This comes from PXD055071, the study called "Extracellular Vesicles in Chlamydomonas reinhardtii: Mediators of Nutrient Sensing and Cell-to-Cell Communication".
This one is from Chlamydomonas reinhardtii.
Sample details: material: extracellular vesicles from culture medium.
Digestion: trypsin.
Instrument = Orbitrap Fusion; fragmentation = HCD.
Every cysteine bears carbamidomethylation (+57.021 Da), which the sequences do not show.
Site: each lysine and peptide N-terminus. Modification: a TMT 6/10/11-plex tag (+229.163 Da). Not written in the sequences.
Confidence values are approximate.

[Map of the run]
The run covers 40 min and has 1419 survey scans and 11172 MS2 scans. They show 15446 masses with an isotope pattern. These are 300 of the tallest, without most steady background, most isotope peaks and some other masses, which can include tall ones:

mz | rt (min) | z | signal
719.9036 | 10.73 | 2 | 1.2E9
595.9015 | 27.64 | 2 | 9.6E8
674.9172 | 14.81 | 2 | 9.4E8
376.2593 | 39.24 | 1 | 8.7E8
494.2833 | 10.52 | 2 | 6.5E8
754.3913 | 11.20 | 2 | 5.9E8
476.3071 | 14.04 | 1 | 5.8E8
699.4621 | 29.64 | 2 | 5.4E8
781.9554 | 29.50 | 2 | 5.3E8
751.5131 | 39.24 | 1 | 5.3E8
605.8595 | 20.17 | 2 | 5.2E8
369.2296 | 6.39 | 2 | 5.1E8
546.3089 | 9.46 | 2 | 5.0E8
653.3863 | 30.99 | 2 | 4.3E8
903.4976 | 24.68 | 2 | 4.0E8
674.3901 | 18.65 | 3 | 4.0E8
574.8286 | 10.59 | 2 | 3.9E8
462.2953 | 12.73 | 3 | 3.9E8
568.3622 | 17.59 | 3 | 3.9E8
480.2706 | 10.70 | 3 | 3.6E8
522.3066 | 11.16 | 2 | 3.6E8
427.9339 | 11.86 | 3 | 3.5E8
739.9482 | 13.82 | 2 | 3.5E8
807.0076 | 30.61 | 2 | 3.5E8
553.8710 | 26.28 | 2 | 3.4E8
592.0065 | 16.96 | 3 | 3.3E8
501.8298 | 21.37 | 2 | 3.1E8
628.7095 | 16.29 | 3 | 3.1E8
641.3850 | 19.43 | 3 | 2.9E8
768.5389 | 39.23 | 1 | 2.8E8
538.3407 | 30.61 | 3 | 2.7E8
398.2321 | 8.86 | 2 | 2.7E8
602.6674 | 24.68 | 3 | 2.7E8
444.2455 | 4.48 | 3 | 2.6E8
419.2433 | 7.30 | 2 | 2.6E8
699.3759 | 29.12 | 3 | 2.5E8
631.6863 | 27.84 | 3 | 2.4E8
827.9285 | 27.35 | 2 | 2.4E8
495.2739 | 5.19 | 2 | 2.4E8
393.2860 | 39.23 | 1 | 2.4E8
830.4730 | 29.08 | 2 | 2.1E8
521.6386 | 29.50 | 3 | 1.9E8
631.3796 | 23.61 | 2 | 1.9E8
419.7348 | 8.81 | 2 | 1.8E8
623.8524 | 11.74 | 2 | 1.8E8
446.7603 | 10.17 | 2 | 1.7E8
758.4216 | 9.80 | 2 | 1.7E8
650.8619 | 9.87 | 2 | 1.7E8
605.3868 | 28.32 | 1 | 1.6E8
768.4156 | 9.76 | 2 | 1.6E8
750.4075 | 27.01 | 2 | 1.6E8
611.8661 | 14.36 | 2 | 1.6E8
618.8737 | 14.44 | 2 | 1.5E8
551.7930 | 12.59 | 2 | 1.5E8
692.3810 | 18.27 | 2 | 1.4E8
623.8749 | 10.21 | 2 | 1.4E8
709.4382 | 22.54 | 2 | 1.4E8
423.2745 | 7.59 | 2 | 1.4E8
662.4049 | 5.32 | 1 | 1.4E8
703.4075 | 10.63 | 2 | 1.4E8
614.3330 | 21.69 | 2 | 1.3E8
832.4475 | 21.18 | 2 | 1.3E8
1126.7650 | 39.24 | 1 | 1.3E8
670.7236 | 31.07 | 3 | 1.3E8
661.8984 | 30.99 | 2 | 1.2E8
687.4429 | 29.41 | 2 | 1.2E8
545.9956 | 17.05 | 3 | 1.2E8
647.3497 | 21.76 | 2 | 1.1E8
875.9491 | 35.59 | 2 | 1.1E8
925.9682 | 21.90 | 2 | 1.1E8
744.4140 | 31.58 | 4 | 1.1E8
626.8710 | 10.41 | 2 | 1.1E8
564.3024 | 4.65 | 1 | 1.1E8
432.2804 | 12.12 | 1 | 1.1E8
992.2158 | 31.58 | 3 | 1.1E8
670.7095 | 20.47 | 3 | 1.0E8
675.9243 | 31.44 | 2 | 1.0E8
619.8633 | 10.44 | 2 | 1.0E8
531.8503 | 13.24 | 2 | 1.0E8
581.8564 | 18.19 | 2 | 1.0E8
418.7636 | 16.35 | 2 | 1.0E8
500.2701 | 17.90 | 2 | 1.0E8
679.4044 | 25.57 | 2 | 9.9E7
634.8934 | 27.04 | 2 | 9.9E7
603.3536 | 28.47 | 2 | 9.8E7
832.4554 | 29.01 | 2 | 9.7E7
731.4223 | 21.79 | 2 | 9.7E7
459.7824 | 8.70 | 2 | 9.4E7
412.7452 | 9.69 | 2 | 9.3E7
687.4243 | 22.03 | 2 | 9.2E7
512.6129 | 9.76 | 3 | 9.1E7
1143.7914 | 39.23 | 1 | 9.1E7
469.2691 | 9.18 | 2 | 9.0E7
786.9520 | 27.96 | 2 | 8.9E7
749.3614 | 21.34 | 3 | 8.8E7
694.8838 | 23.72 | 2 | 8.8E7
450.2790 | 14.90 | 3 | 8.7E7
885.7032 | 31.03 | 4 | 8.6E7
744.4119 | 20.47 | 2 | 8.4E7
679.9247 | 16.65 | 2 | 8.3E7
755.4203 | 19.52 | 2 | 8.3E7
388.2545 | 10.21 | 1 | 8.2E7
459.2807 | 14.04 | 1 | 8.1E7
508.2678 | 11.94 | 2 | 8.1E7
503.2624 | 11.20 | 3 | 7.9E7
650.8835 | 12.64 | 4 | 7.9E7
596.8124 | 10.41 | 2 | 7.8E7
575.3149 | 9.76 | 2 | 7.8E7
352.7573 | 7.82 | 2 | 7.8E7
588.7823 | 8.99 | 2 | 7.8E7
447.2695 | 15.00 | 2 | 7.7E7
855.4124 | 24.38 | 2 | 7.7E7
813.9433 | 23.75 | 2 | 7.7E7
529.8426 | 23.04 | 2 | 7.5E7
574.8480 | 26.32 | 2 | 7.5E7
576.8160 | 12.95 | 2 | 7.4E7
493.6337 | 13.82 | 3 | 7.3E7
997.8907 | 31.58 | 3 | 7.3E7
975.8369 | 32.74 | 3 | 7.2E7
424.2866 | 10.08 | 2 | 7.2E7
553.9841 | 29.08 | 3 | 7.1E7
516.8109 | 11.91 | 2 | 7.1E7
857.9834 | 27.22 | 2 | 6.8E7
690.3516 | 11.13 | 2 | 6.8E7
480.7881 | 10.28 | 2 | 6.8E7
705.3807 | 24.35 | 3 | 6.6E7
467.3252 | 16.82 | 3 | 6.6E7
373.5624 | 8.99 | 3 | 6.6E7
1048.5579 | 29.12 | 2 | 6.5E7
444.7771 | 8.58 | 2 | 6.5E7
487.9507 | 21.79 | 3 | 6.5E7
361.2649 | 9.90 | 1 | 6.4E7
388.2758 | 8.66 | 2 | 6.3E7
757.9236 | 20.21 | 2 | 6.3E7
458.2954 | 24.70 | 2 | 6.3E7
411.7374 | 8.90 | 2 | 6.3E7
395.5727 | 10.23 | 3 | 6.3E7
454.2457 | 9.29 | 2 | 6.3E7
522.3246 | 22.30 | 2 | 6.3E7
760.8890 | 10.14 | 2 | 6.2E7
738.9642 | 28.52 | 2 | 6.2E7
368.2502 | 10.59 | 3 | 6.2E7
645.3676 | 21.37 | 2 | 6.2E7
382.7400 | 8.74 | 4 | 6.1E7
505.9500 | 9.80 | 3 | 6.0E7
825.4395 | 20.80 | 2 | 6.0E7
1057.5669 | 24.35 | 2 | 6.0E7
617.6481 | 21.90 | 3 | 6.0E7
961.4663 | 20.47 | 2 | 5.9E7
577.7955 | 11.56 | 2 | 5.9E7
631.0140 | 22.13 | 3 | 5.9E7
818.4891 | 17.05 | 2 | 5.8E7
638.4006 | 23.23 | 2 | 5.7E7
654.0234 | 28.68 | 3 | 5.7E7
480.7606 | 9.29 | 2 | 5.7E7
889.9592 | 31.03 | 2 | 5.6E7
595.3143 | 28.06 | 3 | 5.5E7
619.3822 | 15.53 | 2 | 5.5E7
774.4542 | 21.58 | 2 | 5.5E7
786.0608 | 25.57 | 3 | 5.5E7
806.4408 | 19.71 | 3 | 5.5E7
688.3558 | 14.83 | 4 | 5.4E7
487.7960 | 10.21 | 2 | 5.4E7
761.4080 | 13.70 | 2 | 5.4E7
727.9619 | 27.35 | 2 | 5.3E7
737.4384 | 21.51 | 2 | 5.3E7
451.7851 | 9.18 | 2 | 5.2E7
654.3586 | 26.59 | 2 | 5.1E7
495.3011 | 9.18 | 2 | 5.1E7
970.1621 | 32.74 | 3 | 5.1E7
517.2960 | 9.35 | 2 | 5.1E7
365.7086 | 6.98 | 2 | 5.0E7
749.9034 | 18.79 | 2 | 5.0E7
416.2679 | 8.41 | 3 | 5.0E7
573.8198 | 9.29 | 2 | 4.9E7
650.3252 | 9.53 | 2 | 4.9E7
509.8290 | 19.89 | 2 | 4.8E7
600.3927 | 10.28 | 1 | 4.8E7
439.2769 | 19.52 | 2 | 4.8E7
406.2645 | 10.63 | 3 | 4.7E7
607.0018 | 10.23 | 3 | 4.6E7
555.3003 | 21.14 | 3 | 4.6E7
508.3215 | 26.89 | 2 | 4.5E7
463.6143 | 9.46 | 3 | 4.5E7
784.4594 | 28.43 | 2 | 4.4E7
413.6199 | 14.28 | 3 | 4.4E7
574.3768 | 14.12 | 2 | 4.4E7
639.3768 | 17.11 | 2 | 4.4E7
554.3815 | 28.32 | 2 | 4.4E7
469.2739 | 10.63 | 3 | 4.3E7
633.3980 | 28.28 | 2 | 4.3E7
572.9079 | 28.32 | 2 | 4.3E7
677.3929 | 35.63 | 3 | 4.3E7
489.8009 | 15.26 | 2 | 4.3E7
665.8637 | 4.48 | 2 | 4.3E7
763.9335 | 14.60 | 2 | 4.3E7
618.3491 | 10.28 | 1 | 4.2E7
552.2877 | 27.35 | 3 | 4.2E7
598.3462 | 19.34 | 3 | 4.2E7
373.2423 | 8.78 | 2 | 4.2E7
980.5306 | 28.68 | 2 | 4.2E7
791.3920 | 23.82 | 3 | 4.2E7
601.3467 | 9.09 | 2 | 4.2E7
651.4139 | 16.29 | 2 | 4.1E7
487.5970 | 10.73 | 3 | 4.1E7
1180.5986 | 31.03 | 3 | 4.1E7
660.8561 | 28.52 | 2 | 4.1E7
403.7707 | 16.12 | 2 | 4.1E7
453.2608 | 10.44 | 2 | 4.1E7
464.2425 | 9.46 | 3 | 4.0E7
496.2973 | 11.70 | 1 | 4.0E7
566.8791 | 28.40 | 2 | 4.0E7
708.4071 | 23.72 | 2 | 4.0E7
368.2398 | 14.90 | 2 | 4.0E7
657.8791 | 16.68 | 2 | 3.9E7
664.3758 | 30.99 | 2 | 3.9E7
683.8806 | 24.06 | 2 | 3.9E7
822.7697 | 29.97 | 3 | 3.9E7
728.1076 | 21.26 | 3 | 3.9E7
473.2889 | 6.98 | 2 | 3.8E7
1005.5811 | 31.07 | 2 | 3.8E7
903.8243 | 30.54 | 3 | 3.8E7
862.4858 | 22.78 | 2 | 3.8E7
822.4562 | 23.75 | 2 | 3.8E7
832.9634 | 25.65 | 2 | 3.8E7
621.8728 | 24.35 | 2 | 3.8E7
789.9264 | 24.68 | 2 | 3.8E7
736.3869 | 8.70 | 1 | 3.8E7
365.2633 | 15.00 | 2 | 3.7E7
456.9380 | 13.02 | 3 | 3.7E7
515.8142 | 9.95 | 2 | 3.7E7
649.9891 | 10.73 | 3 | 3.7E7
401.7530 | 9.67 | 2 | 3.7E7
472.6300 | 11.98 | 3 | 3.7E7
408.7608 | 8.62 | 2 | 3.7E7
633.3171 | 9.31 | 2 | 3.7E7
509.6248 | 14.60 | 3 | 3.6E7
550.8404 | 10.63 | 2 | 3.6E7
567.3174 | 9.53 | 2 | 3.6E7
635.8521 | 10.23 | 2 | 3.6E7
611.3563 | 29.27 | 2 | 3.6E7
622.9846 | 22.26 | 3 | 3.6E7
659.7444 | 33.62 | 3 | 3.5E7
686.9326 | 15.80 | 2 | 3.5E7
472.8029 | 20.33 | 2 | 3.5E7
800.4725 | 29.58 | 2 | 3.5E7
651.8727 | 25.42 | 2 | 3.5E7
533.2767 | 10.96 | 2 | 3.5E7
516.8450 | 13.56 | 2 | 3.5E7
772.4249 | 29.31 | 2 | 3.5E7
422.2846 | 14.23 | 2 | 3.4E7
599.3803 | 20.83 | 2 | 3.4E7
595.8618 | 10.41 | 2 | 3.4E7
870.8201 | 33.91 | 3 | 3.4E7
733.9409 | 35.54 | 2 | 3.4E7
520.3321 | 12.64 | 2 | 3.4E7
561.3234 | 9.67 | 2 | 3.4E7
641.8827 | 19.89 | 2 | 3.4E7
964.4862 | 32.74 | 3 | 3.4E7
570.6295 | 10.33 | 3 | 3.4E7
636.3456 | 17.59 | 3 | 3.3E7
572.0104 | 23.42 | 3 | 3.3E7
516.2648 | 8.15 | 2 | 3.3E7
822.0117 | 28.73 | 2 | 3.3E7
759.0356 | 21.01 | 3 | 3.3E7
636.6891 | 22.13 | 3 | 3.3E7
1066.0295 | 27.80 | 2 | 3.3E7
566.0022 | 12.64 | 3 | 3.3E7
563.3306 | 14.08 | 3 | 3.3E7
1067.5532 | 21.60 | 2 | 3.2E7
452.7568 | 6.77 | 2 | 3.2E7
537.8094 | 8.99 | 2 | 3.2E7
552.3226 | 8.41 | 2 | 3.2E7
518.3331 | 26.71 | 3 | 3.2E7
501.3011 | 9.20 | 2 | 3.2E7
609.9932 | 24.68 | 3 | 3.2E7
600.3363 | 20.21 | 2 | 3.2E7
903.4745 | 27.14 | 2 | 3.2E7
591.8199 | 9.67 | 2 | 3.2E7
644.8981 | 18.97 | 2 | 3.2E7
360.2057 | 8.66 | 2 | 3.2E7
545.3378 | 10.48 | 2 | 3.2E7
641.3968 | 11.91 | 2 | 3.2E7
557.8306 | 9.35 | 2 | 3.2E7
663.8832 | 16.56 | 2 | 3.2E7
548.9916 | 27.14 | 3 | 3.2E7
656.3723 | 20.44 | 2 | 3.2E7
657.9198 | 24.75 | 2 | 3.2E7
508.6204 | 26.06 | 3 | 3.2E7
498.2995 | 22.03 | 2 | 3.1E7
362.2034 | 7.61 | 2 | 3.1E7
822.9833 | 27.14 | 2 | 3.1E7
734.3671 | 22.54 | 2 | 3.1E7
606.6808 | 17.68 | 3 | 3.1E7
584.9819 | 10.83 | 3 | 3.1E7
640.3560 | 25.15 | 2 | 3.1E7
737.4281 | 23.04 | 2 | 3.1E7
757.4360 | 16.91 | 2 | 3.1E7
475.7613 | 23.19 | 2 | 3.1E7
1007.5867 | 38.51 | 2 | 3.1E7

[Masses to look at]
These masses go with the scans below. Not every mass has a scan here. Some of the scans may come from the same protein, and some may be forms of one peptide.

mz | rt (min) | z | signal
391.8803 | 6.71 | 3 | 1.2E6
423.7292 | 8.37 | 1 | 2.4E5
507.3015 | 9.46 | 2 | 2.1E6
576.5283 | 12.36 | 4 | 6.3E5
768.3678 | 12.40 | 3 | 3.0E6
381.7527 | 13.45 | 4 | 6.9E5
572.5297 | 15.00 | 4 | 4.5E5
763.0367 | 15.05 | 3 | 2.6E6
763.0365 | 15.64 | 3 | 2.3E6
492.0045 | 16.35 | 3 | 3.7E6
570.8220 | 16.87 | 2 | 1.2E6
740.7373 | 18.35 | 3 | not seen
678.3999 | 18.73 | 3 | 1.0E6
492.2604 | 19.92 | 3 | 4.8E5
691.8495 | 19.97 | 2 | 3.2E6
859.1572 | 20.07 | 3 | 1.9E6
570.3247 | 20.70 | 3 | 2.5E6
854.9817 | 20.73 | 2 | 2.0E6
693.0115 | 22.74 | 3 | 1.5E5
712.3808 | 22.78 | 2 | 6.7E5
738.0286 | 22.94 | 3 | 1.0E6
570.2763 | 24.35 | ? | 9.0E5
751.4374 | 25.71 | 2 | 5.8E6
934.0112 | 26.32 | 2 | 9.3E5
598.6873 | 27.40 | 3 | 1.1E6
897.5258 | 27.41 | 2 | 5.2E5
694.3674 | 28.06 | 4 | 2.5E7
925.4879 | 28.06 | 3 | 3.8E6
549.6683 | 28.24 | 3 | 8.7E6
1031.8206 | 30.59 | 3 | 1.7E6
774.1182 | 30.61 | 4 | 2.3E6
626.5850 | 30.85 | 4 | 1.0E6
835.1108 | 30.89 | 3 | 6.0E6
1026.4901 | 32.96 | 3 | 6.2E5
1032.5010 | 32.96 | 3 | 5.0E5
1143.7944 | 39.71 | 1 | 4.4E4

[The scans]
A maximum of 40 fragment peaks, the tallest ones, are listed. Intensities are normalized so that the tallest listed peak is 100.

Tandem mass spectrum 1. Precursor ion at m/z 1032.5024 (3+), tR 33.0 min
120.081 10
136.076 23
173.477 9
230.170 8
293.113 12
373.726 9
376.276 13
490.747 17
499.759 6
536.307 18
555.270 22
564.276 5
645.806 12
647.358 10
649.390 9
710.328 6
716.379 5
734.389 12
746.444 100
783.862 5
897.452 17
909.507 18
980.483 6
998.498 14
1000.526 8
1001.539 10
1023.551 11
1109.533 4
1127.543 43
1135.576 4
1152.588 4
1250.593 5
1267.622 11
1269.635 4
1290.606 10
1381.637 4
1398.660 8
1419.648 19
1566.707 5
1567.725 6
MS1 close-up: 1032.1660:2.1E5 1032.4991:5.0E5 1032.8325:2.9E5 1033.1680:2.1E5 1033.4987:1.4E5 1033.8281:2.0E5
Leading candidate: GATTSSYTEYEFLM[+15.9949]DENYPLCK as its M+2 isotope (90%)
Protein: Uncharacterized protein (CHLRE_08g368850v5, A8J460)
Fragment ions:
imm F	120.081
imm Y	136.076
cleaved tag	230.170
int(EY)	293.113
y4^2	373.726
y1	376.276
y2	536.307
b5	647.358
y3	649.390
b6-H2O	716.379
b6	734.389
y4	746.444
b7	897.452
y5	909.507
b8-H2O	980.483
b8	998.498
y6	1023.551
b9-H2O	1109.533
b9	1127.543
y7-NH3	1135.576
y7	1152.588
y8-NH3	1250.593
y8	1267.622
b10	1290.606
b11	1419.648
b12	1566.707

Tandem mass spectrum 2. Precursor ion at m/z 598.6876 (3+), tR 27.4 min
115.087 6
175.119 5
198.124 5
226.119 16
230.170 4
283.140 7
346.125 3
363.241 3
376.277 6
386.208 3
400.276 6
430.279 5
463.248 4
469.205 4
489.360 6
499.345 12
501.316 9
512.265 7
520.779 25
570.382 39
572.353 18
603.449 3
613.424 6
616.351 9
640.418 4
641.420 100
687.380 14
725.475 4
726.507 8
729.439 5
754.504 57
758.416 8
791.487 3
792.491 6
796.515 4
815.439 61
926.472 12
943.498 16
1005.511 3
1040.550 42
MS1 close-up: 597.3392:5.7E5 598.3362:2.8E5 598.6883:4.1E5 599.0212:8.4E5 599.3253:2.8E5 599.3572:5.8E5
Leading candidate: GLVAALPQGADAAAAIR (99%)
Protein: Uncharacterized protein (CHLRE_17g703750v5, A0A2K3CP38)
Fragment ions:
y1	175.119
int(PQ-CO)	198.124
int(PQ)	226.119
cleaved tag	230.170
int(PQG)	283.140
b2	400.276
y4	430.279
y10-H2O^2	463.248
int(PQGAD)	469.205
b3	499.345
y5	501.316
y11-NH3^2	512.265
y11^2	520.779
b4	570.382
y6	572.353
a5	613.424
b5	641.420
y7	687.380
a6	726.507
b6	754.504
y8	758.416
y9	815.439
y10-NH3	926.472
y10	943.498
y11	1040.550

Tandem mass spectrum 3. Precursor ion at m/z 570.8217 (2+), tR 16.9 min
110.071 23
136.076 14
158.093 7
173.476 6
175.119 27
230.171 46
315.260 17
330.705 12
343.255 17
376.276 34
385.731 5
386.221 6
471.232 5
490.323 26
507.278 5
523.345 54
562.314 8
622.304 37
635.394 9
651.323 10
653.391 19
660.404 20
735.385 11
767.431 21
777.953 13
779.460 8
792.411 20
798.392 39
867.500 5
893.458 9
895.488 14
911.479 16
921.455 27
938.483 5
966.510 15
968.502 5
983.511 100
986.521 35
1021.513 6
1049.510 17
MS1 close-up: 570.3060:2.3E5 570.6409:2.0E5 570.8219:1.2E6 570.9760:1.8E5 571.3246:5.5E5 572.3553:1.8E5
Leading candidate: IFYNQAR (99%)
Protein: methylcrotonoyl-CoA carboxylase (CHLRE_03g181200v5, A0A2K3DXT5)
Fragment ions:
imm Y	136.076
y1-NH3	158.093
y1	175.119
cleaved tag	230.171
a1	315.260
b1	343.255
y4-NH3	471.232
b2	490.323
parent-NH3^2	562.314
y5	651.323
b3	653.391
b4	767.431
y6	798.392
a5	867.500
b5	895.488

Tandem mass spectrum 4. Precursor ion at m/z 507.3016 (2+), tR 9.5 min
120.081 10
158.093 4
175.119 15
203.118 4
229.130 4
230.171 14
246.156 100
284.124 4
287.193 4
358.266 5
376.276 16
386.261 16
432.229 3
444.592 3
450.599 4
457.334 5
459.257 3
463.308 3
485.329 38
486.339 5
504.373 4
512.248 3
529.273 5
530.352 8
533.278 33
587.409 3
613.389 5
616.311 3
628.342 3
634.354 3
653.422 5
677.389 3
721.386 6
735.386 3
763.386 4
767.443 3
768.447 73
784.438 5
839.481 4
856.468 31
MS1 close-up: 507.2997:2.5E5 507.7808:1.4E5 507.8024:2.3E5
Leading candidate: GVVPADAR (99%)
Protein: methylcrotonoyl-CoA carboxylase (CHLRE_03g181200v5, A0A2K3DXT5)
Fragment ions:
y1-NH3	158.093
y1	175.119
y2-NH3	229.130
cleaved tag	230.171
y2	246.156
int(PAD)	284.124
b1	287.193
a2	358.266
b2	386.261
a3	457.334
b3	485.329
y5-NH3	512.248
y5	529.273
y6	628.342
b5	653.422
b6	768.447
b7	839.481

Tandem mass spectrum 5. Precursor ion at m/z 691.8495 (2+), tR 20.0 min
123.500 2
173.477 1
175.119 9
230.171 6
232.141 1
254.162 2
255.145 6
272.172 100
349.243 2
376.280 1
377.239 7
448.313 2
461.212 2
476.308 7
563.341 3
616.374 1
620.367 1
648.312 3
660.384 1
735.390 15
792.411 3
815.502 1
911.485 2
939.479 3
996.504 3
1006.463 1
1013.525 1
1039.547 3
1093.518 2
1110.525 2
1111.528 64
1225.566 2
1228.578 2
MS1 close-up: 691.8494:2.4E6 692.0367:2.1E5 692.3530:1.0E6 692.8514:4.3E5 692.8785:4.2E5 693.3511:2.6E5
Leading candidate: FVSGDGFGDPR (99%)
Protein: Protein kinase domain-containing protein (CHLRE_13g566450v5, A0A2K3CZC6)
Fragment ions:
y1	175.119
cleaved tag	230.171
y2-H2O	254.162
y2-NH3	255.145
y2	272.172
a1	349.243
b1	377.239
a2	448.313
b2	476.308
b3	563.341
b4	620.367
y6	648.312
b5	735.390
b6	792.411
a7	911.485
b7	939.479
b8	996.504
y10	1006.463
b9-H2O	1093.518
b9	1111.528

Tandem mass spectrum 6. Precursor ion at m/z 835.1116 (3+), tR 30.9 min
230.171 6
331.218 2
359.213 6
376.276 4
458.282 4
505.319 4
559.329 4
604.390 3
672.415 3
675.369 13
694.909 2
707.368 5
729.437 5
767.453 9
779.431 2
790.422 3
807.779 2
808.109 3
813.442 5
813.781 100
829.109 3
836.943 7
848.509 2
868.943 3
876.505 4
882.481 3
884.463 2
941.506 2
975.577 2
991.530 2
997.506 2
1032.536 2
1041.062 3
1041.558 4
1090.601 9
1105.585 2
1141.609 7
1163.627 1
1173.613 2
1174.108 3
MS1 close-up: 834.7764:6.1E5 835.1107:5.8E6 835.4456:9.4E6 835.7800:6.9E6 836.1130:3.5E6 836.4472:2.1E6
Leading candidate: EVTLGFVDLM[+15.9949]RDDYVEK (99%)
Protein: Ribulose bisphosphate carboxylase large chain (rbcL, P00877)
Fragment ions:
cleaved tag	230.171
a1	331.218
b1	359.213
y1	376.276
b2	458.282
y2	505.319
b3	559.329
y3	604.390
b4	672.415
y9-CH4SO^2	675.369
y9^2	707.368
b5	729.437
y4	767.453
parent-CH4SO^3	813.781
parent-H2O^3	829.109
a6	848.509
b13^2	868.943
b6	876.505
y5	882.481
b7	975.577
y6	997.506
b8	1090.601

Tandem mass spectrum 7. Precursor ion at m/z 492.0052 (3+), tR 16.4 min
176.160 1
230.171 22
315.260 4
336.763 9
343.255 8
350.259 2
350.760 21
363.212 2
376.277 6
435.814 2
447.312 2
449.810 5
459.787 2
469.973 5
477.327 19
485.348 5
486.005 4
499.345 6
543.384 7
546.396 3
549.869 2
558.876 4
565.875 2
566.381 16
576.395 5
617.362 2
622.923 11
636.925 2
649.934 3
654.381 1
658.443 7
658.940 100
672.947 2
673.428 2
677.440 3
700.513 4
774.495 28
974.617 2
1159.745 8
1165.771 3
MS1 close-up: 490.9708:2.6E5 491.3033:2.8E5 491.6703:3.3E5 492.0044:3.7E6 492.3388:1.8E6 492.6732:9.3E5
Leading candidate: LKPTVTK (99%)
Protein: Uncharacterized protein (CHLRE_08g368850v5, A8J460)
Fragment ions:
cleaved tag	230.171
a1	315.260
b1	343.255
b2^2	350.760
y1	376.277
b4^2	449.810
y2	477.327
parent-H2O^3	486.005
b5^2	499.345
b6^2	549.869
y6^2	566.381
y3	576.395
y4	677.440
b2	700.513
y5	774.495

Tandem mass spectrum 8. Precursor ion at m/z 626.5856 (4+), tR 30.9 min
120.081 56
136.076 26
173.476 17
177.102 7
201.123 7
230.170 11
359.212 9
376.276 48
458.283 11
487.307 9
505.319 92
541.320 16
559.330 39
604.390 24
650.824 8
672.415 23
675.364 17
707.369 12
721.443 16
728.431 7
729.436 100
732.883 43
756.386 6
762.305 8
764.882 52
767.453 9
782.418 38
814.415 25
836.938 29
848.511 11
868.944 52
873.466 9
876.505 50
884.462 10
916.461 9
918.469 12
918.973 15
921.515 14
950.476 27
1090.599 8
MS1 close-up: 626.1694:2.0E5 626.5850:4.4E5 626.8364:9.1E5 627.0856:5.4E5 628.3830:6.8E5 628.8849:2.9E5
Same neutral mass as scan 6, in a different charge state and at about the same time. Recurring here: scan 6's b6, b8, b13^2, y1, y2, y3, y4 and y9^2.
Leading candidate: EVTLGFVDLM[+15.9949]RDDYVEK (99%)
Protein: Ribulose bisphosphate carboxylase large chain (rbcL, P00877)
Fragment ions:
imm F	120.081
imm Y	136.076
int(VT)	201.123
cleaved tag	230.170
b1	359.212
y1	376.276
b2	458.283
y2-H2O	487.307
y2	505.319
b3-H2O	541.320
b3	559.330
y3	604.390
y8^2	650.824
b4	672.415
y9-CH4SO^2	675.364
y9^2	707.369
b5	729.436
y10-CH4SO^2	732.883
y10^2	764.882
y4	767.453
y11-CH4SO^2	782.418
y11^2	814.415
a6	848.511
b13^2	868.944
b6	876.505
y13-CH4SO^2	884.462
y13^2	916.461
b14^2	950.476
b8	1090.599

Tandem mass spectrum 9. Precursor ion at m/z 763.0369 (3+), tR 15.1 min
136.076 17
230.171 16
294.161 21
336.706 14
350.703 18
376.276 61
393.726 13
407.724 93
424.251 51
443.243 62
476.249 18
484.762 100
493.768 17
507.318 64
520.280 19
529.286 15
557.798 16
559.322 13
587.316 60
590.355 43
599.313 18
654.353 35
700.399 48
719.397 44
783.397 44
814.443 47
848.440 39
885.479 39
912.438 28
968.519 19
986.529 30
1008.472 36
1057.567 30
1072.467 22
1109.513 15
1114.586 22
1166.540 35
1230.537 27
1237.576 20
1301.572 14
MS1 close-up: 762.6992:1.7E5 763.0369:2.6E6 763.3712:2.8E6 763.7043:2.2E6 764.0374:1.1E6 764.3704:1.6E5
Leading candidate: GHYLNATAGTCEEM[+15.9949]MK (95%)
Protein: Ribulose bisphosphate carboxylase large chain (rbcL, P00877)
Fragment ions:
imm Y	136.076
cleaved tag	230.171
b3^2	294.161
b4^2	350.703
y1	376.276
b5^2	407.724
b2	424.251
b6^2	443.243
b7-H2O^2	484.762
b7^2	493.768
y2	507.318
b8-H2O^2	520.280
b8^2	529.286
b9^2	557.798
a3	559.322
b3	587.316
y3-CH4SO	590.355
b10-H2O^2	599.313
y3	654.353
b4	700.399
y4-CH4SO	719.397
y4	783.397
b5	814.443
y5-CH4SO	848.440
b6	885.479
y5	912.438
b7-H2O	968.519
b7	986.529
y6-CH4SO	1008.472
b8	1057.567
y6	1072.467
y7-CH4SO	1109.513
b9	1114.586
y8-CH4SO	1166.540
y8	1230.537
y9-CH4SO	1237.576
y9	1301.572

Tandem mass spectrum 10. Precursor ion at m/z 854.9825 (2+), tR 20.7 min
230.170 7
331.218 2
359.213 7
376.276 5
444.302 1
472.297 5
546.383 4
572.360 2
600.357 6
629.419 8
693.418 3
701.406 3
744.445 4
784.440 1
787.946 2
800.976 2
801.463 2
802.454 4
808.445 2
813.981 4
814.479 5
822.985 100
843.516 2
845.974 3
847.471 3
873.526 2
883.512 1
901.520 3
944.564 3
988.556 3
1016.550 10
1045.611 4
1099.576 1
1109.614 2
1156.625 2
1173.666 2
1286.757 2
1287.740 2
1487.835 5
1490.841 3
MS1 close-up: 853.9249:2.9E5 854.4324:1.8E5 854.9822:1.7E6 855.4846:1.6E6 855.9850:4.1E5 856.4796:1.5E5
Leading candidate: ELQTTVDM[+15.9949]GLK (99%)
Protein: V-type proton ATPase subunit a (CHLRE_09g402500v5, A8J1K0)
Fragment ions:
cleaved tag	230.170
a1	331.218
b1	359.213
y1	376.276
a2	444.302
b2	472.297
y3	546.383
a3	572.360
b3	600.357
y4-CH4SO	629.419
y4	693.418
b4	701.406
y5-CH4SO	744.445
b5-H2O	784.440
b5	802.454
y5	808.445
parent-CH4SO^2	822.985
y6-CH4SO	843.516
parent-H2O^2	845.974
a6	873.526
b6-H2O	883.512
b6	901.520
y7-CH4SO	944.564
a7	988.556
b7	1016.550
y8-CH4SO	1045.611
y8	1109.614
y9-CH4SO	1173.666
y10-CH4SO	1286.757

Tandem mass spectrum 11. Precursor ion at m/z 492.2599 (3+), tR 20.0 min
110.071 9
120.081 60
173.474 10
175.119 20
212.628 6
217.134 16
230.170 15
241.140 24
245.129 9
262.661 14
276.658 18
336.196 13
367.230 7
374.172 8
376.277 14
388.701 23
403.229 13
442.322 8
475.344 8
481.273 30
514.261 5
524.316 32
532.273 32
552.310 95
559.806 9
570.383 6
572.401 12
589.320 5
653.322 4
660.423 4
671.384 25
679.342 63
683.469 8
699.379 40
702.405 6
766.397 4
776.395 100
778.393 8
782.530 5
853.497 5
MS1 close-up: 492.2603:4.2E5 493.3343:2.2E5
Leading candidate: HGGAFPFEVER (99%)
Protein: Uncharacterized protein (CHLRE_17g703750v5, A0A2K3CP38)
Fragment ions:
imm H	110.071
imm F	120.081
y1	175.119
b2^2	212.628
int(FP-CO)	217.134
cleaved tag	230.170
b3^2	241.140
int(FP)	245.129
b4^2	276.658
b1	367.230
int(PFE)	374.172
y6^2	388.701
y3	403.229
b3	481.273
y4-H2O	514.261
a4	524.316
y4	532.273
b4	552.310
a5	671.384
y5	679.342
b5	699.379
y6	776.395

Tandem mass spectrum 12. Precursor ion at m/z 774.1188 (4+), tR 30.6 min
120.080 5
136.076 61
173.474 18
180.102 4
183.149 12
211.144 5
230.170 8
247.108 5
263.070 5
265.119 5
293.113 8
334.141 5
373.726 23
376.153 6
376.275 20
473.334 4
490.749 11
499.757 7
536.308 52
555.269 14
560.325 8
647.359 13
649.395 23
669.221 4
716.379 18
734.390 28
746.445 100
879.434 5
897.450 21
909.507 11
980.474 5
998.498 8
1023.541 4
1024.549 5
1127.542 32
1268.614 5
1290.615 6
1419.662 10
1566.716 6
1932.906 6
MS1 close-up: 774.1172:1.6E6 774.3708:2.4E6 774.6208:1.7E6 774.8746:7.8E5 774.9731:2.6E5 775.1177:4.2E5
Leading candidate: GATTSSYTEYEFLM[+15.9949]DENYPLCK (99%)
Protein: Uncharacterized protein (CHLRE_08g368850v5, A8J460)
Fragment ions:
imm F	120.080
imm Y	136.076
int(PL-CO)	183.149
int(PL)	211.144
cleaved tag	230.170
int(YT-H2O)	247.108
int(M[+15.9949]D)	263.070
int(YT)	265.119
int(EY)	293.113
y4^2	373.726
int(LM[+15.9949]D)	376.153
y1	376.275
y2	536.308
b4	560.325
b5	647.359
y3	649.395
b6-H2O	716.379
b6	734.390
y4	746.445
b7-H2O	879.434
b7	897.450
y5	909.507
b8	998.498
y6	1023.541
y6 isotope	1024.549
b9	1127.542
b10	1290.615
b11	1419.662
b12	1566.716

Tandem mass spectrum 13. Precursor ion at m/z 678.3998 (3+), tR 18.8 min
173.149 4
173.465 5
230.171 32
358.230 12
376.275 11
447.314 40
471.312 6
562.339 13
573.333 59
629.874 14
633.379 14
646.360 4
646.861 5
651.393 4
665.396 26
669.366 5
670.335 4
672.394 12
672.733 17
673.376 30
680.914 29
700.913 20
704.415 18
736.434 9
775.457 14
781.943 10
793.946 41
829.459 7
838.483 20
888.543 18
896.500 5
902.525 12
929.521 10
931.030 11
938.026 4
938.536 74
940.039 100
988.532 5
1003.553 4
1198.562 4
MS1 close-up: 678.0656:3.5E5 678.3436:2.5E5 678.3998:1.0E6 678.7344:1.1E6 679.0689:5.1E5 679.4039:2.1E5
Leading candidate: QLSDKDLAAADAK (99%)
Protein: DEK-C domain-containing protein (CHLRE_12g513150v5, A8JH97)
Fragment ions:
cleaved tag	230.171
b1	358.230
y1	376.275
y2	447.314
b2	471.312
y3	562.339
b6^2	573.333
b7^2	629.874
y4	633.379
b8^2	665.396
parent-H2O^3	672.394
parent-NH3^3	672.733
b4	673.376
y9^2	680.914
b9^2	700.913
y5	704.415
b10^2	736.434
y6	775.457
y11^2	781.943
b11^2	793.946
b12^2	829.459
y12^2	838.483
y7	888.543
y8	1003.553

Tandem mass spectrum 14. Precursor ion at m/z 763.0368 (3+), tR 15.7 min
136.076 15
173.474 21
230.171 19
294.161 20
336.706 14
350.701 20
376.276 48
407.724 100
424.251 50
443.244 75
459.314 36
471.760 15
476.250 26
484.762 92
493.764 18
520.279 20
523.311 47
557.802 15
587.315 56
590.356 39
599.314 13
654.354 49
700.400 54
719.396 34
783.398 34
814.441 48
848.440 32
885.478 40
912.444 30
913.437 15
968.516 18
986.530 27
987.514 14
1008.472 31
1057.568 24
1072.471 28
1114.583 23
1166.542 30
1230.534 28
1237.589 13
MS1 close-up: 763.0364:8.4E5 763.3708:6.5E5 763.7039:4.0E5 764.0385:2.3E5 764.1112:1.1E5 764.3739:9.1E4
The same precursor as scan 9. A modification may sit on another residue here, which would move the fragments between the two sites. Shared peaks include scan 9's b9, b9^2, y1, y3, y4, y5, y6 and y8.
Leading candidate: GHYLNATAGTCEEMM[+15.9949]K (98%)
Protein: Ribulose bisphosphate carboxylase large chain (rbcL, P00877)
Fragment ions:
imm Y	136.076
cleaved tag	230.171
b3^2	294.161
b4^2	350.701
y1	376.276
b5^2	407.724
b2	424.251
b6^2	443.244
y2-CH4SO	459.314
b7-H2O^2	484.762
b7^2	493.764
b8-H2O^2	520.279
y2	523.311
b9^2	557.802
b3	587.315
y3-CH4SO	590.356
b10-H2O^2	599.314
y3	654.354
b4	700.400
y4-CH4SO	719.396
y4	783.398
b5	814.441
y5-CH4SO	848.440
b6	885.478
y5	912.444
b7-H2O	968.516
b7	986.530
y6-CH4SO	1008.472
b8	1057.568
y6	1072.471
b9	1114.583
y8-CH4SO	1166.542
y8	1230.534

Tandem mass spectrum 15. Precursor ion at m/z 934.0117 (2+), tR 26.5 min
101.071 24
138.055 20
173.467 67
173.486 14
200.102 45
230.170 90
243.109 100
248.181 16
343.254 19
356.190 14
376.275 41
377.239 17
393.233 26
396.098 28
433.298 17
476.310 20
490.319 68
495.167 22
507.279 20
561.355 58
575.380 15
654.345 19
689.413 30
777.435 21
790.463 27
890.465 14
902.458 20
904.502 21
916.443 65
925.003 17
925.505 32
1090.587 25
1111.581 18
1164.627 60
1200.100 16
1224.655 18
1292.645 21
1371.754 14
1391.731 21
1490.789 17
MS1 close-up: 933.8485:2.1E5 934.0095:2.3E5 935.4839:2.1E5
Leading candidate: FVVSDSLNSNSVTLR (90%)
Protein: Protein kinase domain-containing protein (CHLRE_13g566450v5, A0A2K3CZC6)
Fragment ions:
cleaved tag	230.170
b1	377.239
b2	476.310
b3	575.380
b5	777.435
y8	890.465
parent-H2O^2	925.003
parent-NH3^2	925.505
y10	1090.587
b10	1292.645
y13	1391.731
y14	1490.789

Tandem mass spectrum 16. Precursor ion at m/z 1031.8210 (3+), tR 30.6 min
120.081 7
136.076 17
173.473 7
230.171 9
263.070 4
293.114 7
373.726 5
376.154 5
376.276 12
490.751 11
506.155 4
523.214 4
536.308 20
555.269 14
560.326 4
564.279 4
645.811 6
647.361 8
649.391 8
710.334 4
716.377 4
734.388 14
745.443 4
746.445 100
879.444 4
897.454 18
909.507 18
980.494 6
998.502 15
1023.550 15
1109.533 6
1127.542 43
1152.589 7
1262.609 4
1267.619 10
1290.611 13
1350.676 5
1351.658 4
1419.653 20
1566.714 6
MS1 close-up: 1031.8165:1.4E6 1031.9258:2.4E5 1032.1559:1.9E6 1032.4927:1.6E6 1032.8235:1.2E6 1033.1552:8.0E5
Same neutral mass as scan 12, at another charge and at about the same time. Shared peaks include scan 12's b12, y1, y2, y3, y4, y4^2, y5 and y6.
Leading candidate: GATTSSYTEYEFLM[+15.9949]DENYPLCK (99%)
Protein: Uncharacterized protein (CHLRE_08g368850v5, A8J460)
Fragment ions:
imm F	120.081
imm Y	136.076
cleaved tag	230.171
int(M[+15.9949]D)	263.070
int(EY)	293.114
y4^2	373.726
int(LM[+15.9949]D)	376.154
y1	376.276
int(M[+15.9949]DEN)	506.155
y2	536.308
b4	560.326
b5	647.361
y3	649.391
b6-H2O	716.377
b6	734.388
y4	746.445
b7-H2O	879.444
b7	897.454
y5	909.507
b8-H2O	980.494
b8	998.502
y6	1023.550
b9-H2O	1109.533
b9	1127.542
y7	1152.589
a10	1262.609
y8	1267.619
b10	1290.611
b11	1419.653
b12	1566.714

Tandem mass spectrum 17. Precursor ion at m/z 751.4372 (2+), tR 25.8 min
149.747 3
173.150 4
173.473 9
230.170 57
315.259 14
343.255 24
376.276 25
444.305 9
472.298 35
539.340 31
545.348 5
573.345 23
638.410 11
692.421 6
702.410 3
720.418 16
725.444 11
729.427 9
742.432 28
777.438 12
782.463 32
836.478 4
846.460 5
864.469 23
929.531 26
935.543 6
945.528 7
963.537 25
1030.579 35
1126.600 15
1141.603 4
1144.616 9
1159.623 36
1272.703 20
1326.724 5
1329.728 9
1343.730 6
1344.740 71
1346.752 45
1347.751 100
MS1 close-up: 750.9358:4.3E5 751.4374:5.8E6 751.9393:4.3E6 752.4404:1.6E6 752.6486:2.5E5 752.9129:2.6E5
Leading candidate: LETFGSVYK (99%)
Protein: 40S ribosomal protein S7 (CHLRE_12g498900v5, A8JGI9)
Fragment ions:
cleaved tag	230.170
a1	315.259
b1	343.255
y1	376.276
a2	444.305
b2	472.298
y2	539.340
a3	545.348
b3	573.345
y3	638.410
a4	692.421
b4-H2O	702.410
b4	720.418
y4	725.444
parent-H2O^2	742.432
b5	777.438
y5	782.463
a6	836.478
b6-H2O	846.460
b6	864.469
y6	929.531
a7	935.543
b7-H2O	945.528
b7	963.537
y7	1030.579
b8	1126.600
y8-H2O	1141.603
y8	1159.623

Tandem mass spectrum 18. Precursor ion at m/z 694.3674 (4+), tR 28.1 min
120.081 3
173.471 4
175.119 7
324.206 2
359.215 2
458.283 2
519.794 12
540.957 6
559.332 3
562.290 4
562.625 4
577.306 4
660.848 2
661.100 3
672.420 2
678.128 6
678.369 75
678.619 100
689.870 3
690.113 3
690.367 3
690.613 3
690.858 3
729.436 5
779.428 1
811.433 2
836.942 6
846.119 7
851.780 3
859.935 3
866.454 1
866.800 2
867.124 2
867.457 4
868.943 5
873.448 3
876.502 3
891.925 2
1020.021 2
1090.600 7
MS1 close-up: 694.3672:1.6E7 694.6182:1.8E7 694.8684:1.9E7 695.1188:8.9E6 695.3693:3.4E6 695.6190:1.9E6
Against scan 8, this peptide measures about 271.13 Da heavier. Shared peaks include scan 8's b1, b2, b3, b4, b5, b6, b8 and b13^2.
Leading candidate: EVTLGFVDLM[+15.9949]RDDYVEKDR (99%)
Protein: Ribulose bisphosphate carboxylase large chain (rbcL, P00877)
Fragment ions:
imm F	120.081
y1	175.119
y3^2	324.206
b1	359.215
b2	458.283
y6^2	519.794
b3	559.332
y11^3	562.290
y11^3 isotope	562.625
y7^2	577.306
b4	672.420
parent-CH4SO^4	678.369
parent-CH4SO^4 isotope	678.619
parent-H2O^4	689.870
parent-NH3^4	690.113
parent-NH3^4 isotope	690.367
parent-NH3^4 2nd isotope	690.613
parent-NH3^4 3rd isotope	690.858
b5	729.436
b12^2	811.433
b13-H2O^2	859.935
b18^3	867.457
b13^2	868.943
b6	876.502
y12-NH3^2	891.925
b8	1090.600

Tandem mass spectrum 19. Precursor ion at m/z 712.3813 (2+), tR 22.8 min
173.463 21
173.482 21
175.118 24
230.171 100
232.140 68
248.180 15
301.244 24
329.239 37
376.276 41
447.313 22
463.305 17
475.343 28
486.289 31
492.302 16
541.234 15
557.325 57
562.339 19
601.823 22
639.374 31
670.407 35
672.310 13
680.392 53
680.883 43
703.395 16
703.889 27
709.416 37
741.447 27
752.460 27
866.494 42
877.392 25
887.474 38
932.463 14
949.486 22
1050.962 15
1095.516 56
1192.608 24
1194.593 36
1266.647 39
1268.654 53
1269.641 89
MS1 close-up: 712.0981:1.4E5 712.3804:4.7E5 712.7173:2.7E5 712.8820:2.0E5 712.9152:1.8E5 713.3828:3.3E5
Leading candidate: VYFINPNDGR (99%)
Protein: Uncharacterized protein (CHLRE_17g709700v5, A0A2K3CPH0)
Fragment ions:
y1	175.118
cleaved tag	230.171
y2	232.140
a1	301.244
b1	329.239
b2	492.302
y5-NH3	541.234
b3	639.374
y6	672.310
b4	752.460
b5	866.494
y8	932.463
y9	1095.516
b8	1192.608

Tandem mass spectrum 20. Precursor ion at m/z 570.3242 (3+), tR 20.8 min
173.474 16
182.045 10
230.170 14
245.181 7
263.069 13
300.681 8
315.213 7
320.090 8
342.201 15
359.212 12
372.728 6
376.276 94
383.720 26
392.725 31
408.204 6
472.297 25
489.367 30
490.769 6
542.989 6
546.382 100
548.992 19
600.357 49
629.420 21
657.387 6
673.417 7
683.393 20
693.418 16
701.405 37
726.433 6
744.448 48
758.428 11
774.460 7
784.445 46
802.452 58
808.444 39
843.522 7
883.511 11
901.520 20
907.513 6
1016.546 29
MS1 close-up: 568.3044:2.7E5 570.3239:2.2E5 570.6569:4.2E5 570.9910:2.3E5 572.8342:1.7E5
Same neutral mass as scan 10, in a different charge state and at about the same time. The peaks in common include that scan's b4, b5, b6, b7, y1, y3, y4 and y5.
Leading candidate: ELQTTVDM[+15.9949]GLK (99%)
Protein: V-type proton ATPase subunit a (CHLRE_09g402500v5, A8J1K0)
Fragment ions:
cleaved tag	230.170
y2^2	245.181
int(DM[+15.9949])	263.069
int(DM[+15.9949]G)	320.090
b1	359.212
y1	376.276
b2	472.297
y3	546.382
parent-CH4SO^3	548.992
b3	600.357
y4-CH4SO	629.420
b4-H2O	683.393
y4	693.418
b4	701.405
y5-CH4SO	744.448
a5	774.460
b5-H2O	784.445
b5	802.452
y5	808.444
b6-H2O	883.511
b6	901.520
y6	907.513
b7	1016.546

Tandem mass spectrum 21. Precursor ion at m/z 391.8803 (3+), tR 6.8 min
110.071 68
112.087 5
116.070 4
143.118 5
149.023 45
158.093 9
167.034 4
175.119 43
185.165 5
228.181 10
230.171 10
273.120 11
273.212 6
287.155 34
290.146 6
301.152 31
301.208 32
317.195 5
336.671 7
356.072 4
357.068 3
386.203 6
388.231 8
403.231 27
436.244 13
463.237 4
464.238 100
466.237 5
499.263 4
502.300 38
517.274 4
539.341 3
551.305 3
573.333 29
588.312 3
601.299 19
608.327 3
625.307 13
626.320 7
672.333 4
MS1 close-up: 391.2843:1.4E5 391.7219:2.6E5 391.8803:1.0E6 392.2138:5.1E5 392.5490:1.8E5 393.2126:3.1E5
Leading candidate: AM[+31.9898]HAVIDR (90%)
Protein: Ribulose bisphosphate carboxylase large chain (rbcL, P00877)
Fragment ions:
imm H	110.071
imm R-NH3	112.087
y1-NH3	158.093
y1	175.119
cleaved tag	230.171
y2-NH3	273.120
a1	273.212
y2	290.146
b3^2	301.152
b1	301.208
b4^2	336.671
b5^2	386.203
y3	403.231
a2	436.244
b2	464.238
y4	502.300
y5	573.333
b3	601.299
b4	672.333

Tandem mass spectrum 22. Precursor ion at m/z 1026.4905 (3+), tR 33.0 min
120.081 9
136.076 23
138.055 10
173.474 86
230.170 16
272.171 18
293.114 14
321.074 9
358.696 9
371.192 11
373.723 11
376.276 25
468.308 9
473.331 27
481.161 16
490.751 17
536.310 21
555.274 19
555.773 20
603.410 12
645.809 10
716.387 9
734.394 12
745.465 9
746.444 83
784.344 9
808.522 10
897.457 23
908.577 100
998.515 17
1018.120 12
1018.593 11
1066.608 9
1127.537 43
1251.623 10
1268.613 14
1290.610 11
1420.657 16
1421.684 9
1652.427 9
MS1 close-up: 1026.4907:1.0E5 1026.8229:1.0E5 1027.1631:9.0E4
Relative to scan 16, this peptide measures about 15.99 Da lighter. Recurring here: that scan's b7, b8, b9, b10, y1, y2, y4 and y4^2.
Leading candidate: GATTSSYTEYEFLMDENYPLCK (90%)
Protein: Uncharacterized protein (CHLRE_08g368850v5, A8J460)
Fragment ions:
imm F	120.081
imm Y	136.076
cleaved tag	230.170
y4^2	373.723
y1	376.276
y2	536.310
b6-H2O	716.387
b6	734.394
y4	746.444
b7	897.457
b8	998.515
b9	1127.537
b10	1290.610

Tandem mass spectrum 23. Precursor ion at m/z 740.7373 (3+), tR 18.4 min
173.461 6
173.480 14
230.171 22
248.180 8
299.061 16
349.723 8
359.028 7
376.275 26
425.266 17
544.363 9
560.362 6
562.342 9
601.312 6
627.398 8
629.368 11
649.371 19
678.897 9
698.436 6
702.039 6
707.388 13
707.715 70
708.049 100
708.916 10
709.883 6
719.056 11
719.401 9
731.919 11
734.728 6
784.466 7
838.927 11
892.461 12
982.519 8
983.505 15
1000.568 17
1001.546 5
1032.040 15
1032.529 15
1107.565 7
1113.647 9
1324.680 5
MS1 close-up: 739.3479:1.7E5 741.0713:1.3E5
Leading candidate: VLGQAGSSALSQN[+0.9840]QSGEK (60%); VLGQAGSSALSQNQ[+0.9840]SGEK (25%); something unlisted (15%)
Protein: Protein kinase domain-containing protein (CHLRE_13g566450v5, A0A2K3CZC6)
Fragment ions, assuming the first:
cleaved tag	230.171
y1	376.275
y3	562.342
b4	627.398
y4	649.371
b5	698.436
parent-H2O^3	734.728
y6	892.461
b9	1000.568
y8	1107.565
b10	1113.647

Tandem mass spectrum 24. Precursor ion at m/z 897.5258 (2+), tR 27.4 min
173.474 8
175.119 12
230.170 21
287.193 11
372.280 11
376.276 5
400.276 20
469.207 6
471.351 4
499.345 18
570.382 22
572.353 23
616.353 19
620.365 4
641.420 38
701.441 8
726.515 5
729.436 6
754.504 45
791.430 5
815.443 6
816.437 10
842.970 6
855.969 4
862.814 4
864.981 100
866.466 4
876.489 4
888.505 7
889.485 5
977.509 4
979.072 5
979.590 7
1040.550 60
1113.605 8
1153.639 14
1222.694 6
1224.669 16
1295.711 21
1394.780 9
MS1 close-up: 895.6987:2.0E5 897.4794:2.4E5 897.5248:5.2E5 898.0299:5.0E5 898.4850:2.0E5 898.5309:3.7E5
The same neutral mass as scan 2, at another charge and at about the same time. Shared peaks include that scan's b3, b4, b5, b6, y1, y6, y9 and y11.
Leading candidate: GLVAALPQGADAAAAIR (99%)
Protein: Uncharacterized protein (CHLRE_17g703750v5, A0A2K3CP38)
Fragment ions:
y1	175.119
cleaved tag	230.170
b1	287.193
a2	372.280
b2	400.276
int(PQGAD)	469.207
a3	471.351
b3	499.345
b4	570.382
y6	572.353
b5	641.420
b6	754.504
y9	815.443
y11	1040.550
y12	1153.639
b11	1222.694
y13	1224.669
y14	1295.711
y15	1394.780

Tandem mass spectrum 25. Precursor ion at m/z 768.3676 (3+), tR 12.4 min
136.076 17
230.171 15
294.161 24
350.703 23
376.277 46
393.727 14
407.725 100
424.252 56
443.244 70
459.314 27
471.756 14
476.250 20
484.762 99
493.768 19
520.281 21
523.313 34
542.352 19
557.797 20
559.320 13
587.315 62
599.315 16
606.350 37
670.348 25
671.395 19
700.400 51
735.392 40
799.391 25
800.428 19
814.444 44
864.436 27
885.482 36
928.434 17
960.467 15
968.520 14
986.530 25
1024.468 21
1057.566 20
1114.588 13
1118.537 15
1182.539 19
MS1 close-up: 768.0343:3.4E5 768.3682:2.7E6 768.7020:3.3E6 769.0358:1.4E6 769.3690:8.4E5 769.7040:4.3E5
Relative to scan 9, this peptide measures about 15.99 Da heavier. Shared peaks include that scan's b6, b6^2, b7, b7^2, b8, b9, b9^2 and y1. Moved by the same mass: that scan's y2 to 523.313, y3 to 670.348, y4 to 799.391, y5 to 928.434.
Leading candidate: GHYLNATAGTCEEM[+15.9949]M[+15.9949]K (99%)
Protein: Ribulose bisphosphate carboxylase large chain (rbcL, P00877)
Fragment ions:
imm Y	136.076
cleaved tag	230.171
b3^2	294.161
b4^2	350.703
y1	376.277
b5^2	407.725
b2	424.252
b6^2	443.244
y2-CH4SO	459.314
b7-H2O^2	484.762
b7^2	493.768
b8-H2O^2	520.281
y2	523.313
b9^2	557.797
a3	559.320
b3	587.315
b10-H2O^2	599.315
y3-CH4SO	606.350
y3	670.348
b4	700.400
y4-CH4SO	735.392
y4	799.391
b5	814.444
y5-CH4SO	864.436
b6	885.482
y5	928.434
b7-H2O	968.520
b7	986.530
y6-CH4SO	1024.468
b8	1057.566
b9	1114.588
y8-CH4SO	1182.539

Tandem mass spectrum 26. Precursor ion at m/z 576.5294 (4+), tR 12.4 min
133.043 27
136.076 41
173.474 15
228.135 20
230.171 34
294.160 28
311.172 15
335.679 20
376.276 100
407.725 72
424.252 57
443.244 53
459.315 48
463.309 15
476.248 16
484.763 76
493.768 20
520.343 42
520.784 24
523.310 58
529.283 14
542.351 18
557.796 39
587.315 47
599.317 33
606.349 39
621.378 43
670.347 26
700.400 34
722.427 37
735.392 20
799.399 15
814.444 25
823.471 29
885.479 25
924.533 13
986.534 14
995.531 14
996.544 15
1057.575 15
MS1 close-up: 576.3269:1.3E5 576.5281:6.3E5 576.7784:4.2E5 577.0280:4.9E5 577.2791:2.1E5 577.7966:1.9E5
Same neutral mass as scan 25, in a different charge state and at about the same time. Shared peaks include scan 25's b7, b7^2, b8, b9^2, y1, y2, y3 and y4.
Leading candidate: GHYLNATAGTCEEM[+15.9949]M[+15.9949]K (99%)
Protein: Ribulose bisphosphate carboxylase large chain (rbcL, P00877)
Fragment ions:
imm C(cam)	133.043
imm Y	136.076
int(LN)	228.135
cleaved tag	230.171
b3^2	294.160
y3^2	335.679
y1	376.276
b5^2	407.725
b2	424.252
b6^2	443.244
y2-CH4SO	459.315
b7-H2O^2	484.763
b7^2	493.768
y2	523.310
b8^2	529.283
b9^2	557.796
b3	587.315
b10-H2O^2	599.317
y3-CH4SO	606.349
y3	670.347
b4	700.400
y4-CH4SO	735.392
y4	799.399
b5	814.444
b6	885.479
b7	986.534
b8	1057.575

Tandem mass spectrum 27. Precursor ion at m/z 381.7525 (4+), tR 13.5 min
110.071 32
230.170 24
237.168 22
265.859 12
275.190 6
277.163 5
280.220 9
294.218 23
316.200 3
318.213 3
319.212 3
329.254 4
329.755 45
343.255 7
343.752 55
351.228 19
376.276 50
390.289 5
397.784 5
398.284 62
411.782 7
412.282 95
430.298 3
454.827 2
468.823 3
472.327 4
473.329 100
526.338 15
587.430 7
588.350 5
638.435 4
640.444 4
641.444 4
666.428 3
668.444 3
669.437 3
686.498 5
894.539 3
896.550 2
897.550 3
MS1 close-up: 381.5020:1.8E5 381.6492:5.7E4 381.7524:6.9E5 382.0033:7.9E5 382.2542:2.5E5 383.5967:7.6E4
Leading candidate: KVHLDPK (99%)
Protein: 40S ribosomal protein S7 (CHLRE_12g498900v5, A8JGI9)
Fragment ions:
imm H	110.071
cleaved tag	230.170
y2^2	237.168
b3^3	275.190
b1^2	294.218
b2^2	343.752
y4^2	351.228
y1	376.276
b3^2	412.282
b4^2	468.823
y2	473.329
b5^2	526.338
b1	587.430
y3	588.350
b2	686.498

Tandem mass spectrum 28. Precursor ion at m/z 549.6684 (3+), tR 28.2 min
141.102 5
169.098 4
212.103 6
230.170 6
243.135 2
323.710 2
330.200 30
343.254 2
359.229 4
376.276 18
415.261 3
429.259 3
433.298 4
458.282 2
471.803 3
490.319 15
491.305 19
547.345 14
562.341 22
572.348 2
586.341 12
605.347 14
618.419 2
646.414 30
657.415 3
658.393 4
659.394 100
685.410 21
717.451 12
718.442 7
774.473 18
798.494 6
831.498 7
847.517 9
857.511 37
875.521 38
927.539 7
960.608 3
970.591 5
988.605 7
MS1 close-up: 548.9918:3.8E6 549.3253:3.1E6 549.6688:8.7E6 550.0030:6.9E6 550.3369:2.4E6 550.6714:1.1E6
Leading candidate: IGFVAGTIPADK (99%)
Protein: V-type proton ATPase subunit a (CHLRE_09g402500v5, A8J1K0)
Fragment ions:
int(PA-CO)	141.102
int(PA)	169.098
cleaved tag	230.170
y4^2	330.200
b1	343.254
y1	376.276
y2	491.305
b3	547.345
y3	562.341
a4	618.419
b4	646.414
y4	659.394
b5	717.451
b6	774.473
b7-H2O	857.511
b7	875.521
a8	960.608
b8-H2O	970.591
b8	988.605

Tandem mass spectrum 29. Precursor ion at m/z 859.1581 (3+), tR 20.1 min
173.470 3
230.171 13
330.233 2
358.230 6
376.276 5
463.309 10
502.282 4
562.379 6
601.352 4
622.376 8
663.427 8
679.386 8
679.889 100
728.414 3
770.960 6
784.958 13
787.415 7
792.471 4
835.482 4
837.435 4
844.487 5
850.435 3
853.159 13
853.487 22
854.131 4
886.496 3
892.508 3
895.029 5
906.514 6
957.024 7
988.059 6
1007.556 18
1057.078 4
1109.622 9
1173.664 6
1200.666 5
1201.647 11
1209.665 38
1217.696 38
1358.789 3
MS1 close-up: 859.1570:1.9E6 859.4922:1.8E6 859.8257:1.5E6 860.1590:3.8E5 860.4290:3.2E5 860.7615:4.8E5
Leading candidate: QGSVGEVKDPITNETVSK (99%)
Protein: V-type proton ATPase subunit a (CHLRE_09g402500v5, A8J1K0)
Fragment ions:
cleaved tag	230.171
a1	330.233
b1	358.230
y1	376.276
y2	463.309
b3	502.282
y3	562.379
b4	601.352
b8^2	622.376
y4	663.427
b9^2	679.889
b10^2	728.414
b11^2	784.958
b6	787.415
y5	792.471
b12^2	835.482
parent-H2O^3	853.159
parent-NH3^3	853.487
b7	886.496
b13^2	892.508
y12^2	895.029
y6	906.514
b14^2	957.024
y14^2	988.059
y7	1007.556
b16^2	1057.078
y17^2	1109.622
y9-NH3	1200.666
y9	1217.696
b9	1358.789

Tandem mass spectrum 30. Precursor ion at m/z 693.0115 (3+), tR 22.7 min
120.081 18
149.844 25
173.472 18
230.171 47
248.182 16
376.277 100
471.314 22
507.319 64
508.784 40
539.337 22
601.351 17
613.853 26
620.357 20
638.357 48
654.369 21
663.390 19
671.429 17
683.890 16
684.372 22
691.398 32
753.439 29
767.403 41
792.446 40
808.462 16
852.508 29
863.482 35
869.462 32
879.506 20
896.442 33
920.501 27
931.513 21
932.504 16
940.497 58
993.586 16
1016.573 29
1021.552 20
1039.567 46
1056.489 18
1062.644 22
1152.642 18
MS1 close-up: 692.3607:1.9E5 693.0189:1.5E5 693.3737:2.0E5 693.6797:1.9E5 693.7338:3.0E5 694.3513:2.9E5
Leading candidate: YLNATAGTCEEMMK (99%)
Protein: Ribulose bisphosphate carboxylase large chain (rbcL, P00877)
Fragment ions:
cleaved tag	230.171
y1	376.277
y2	507.319
b3	620.357
y3	638.357
b4	691.398
y4	767.403
b5	792.446
b6	863.482
y5	896.442
b7	920.501
b8	1021.552

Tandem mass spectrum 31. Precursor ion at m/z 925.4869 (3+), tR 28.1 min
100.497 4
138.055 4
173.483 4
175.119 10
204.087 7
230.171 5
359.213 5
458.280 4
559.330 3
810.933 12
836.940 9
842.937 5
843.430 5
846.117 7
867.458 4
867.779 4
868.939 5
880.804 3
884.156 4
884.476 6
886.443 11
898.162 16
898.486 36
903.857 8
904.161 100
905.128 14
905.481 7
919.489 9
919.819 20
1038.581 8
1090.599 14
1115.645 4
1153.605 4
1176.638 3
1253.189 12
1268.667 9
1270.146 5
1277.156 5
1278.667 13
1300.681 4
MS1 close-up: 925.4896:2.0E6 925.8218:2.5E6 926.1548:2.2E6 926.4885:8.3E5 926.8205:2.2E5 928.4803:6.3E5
Same neutral mass as scan 18, at another charge and at about the same time. The peaks in common include that scan's b1, b2, b3, b8, b13^2 and y1.
Leading candidate: EVTLGFVDLM[+15.9949]RDDYVEKDR (90%)
Protein: Ribulose bisphosphate carboxylase large chain (rbcL, P00877)
Fragment ions:
y1	175.119
cleaved tag	230.171
b1	359.213
b2	458.280
b3	559.330
y11-CH4SO^2	810.933
y11^2	842.937
b13^2	868.939
parent-H2O^3	919.489
parent-NH3^3	919.819
y6	1038.581
b8	1090.599
y7	1153.605
b18^2	1300.681

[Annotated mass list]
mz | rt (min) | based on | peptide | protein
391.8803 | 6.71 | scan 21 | AM[+31.9898]HAVIDR | rbcL
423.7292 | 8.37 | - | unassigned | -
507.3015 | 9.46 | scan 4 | GVVPADAR | methylcrotonoyl-CoA carboxylase (A0A2K3DXT5)
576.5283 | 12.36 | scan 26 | GHYLNATAGTCEEM[+15.9949]M[+15.9949]K | rbcL
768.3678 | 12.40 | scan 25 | GHYLNATAGTCEEM[+15.9949]M[+15.9949]K | rbcL
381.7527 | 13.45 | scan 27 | KVHLDPK | 40S ribosomal protein S7 (A8JGI9)
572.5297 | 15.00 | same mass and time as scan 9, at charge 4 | GHYLNATAGTCEEM[+15.9949]MK | rbcL
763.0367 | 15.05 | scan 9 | GHYLNATAGTCEEM[+15.9949]MK | rbcL
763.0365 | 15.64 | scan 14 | GHYLNATAGTCEEMM[+15.9949]K | rbcL
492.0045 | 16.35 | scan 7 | LKPTVTK | Uncharacterized protein (A8J460)
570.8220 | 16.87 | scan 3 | IFYNQAR | methylcrotonoyl-CoA carboxylase (A0A2K3DXT5)
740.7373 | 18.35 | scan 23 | VLGQAGSSALSQN[+0.9840]QSGEK (uncertain) | Protein kinase domain-containing protein (A0A2K3CZC6)
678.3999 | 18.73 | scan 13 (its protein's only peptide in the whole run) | QLSDKDLAAADAK | DEK-C domain-containing protein (A8JH97) (rests on one peptide)
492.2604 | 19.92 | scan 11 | HGGAFPFEVER | Uncharacterized protein (A0A2K3CP38)
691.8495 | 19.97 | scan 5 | FVSGDGFGDPR | Protein kinase domain-containing protein (A0A2K3CZC6)
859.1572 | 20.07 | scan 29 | QGSVGEVKDPITNETVSK | V-type proton ATPase subunit a (A8J1K0)
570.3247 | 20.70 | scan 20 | ELQTTVDM[+15.9949]GLK | V-type proton ATPase subunit a (A8J1K0)
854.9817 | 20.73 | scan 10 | ELQTTVDM[+15.9949]GLK | V-type proton ATPase subunit a (A8J1K0)
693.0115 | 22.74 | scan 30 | YLNATAGTCEEMMK | rbcL
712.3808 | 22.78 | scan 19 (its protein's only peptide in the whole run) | VYFINPNDGR | Uncharacterized protein (A0A2K3CPH0) (rests on one peptide)
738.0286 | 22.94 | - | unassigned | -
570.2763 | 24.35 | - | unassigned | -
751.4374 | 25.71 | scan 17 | LETFGSVYK | 40S ribosomal protein S7 (A8JGI9)
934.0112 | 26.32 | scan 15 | FVVSDSLNSNSVTLR | Protein kinase domain-containing protein (A0A2K3CZC6)
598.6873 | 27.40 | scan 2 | GLVAALPQGADAAAAIR | Uncharacterized protein (A0A2K3CP38)
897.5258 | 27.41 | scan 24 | GLVAALPQGADAAAAIR | Uncharacterized protein (A0A2K3CP38)
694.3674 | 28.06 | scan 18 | EVTLGFVDLM[+15.9949]RDDYVEKDR | rbcL
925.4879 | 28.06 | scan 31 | EVTLGFVDLM[+15.9949]RDDYVEKDR | rbcL
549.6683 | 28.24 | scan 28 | IGFVAGTIPADK | V-type proton ATPase subunit a (A8J1K0)
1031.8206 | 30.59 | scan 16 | GATTSSYTEYEFLM[+15.9949]DENYPLCK | Uncharacterized protein (A8J460)
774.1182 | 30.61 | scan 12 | GATTSSYTEYEFLM[+15.9949]DENYPLCK | Uncharacterized protein (A8J460)
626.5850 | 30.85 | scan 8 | EVTLGFVDLM[+15.9949]RDDYVEK | rbcL
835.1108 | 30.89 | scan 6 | EVTLGFVDLM[+15.9949]RDDYVEK | rbcL
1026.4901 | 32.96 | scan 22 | GATTSSYTEYEFLMDENYPLCK | Uncharacterized protein (A8J460)
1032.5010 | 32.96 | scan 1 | GATTSSYTEYEFLM[+15.9949]DENYPLCK as its M+2 isotope | Uncharacterized protein (A8J460)
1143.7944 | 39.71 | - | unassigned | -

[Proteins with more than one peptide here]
- Scans 1, 7, 12, 16 and 22: 2 peptides of Uncharacterized protein (CHLRE_08g368850v5, A8J460). These scans cover residues 84-112 of its 252 residues.
- Scans 2, 11 and 24: 2 peptides of Uncharacterized protein (CHLRE_17g703750v5, A0A2K3CP38). These scans cover residues 1255-1271 and 1588-1598 of its 2847 residues.
- Scans 3 and 4: 2 peptides of methylcrotonoyl-CoA carboxylase (CHLRE_03g181200v5, A0A2K3DXT5). These scans cover residues 237-243 and 363-370 of its 610 residues.
- Scans 5, 15 and 23: 3 peptides of Protein kinase domain-containing protein (CHLRE_13g566450v5, A0A2K3CZC6). These scans cover residues 62-79, 208-222 and 272-282 of its 539 residues.
- Scans 6, 8, 9, 14, 18, 21, 25, 26, 30 and 31: 5 peptides of Ribulose bisphosphate carboxylase large chain (rbcL, P00877). These scans cover residues 237-252, 296-303 and 340-358 of its 475 residues.
- Scans 10, 20, 28 and 29: 3 peptides of V-type proton ATPase subunit a (CHLRE_09g402500v5, A8J1K0). These scans cover residues 180-191, 211-228 and 278-288 of its 862 residues.
- Scans 17 and 27: 2 peptides of 40S ribosomal protein S7 (CHLRE_12g498900v5, A8JGI9). These scans cover residues 154-160 and 169-177 of its 194 residues.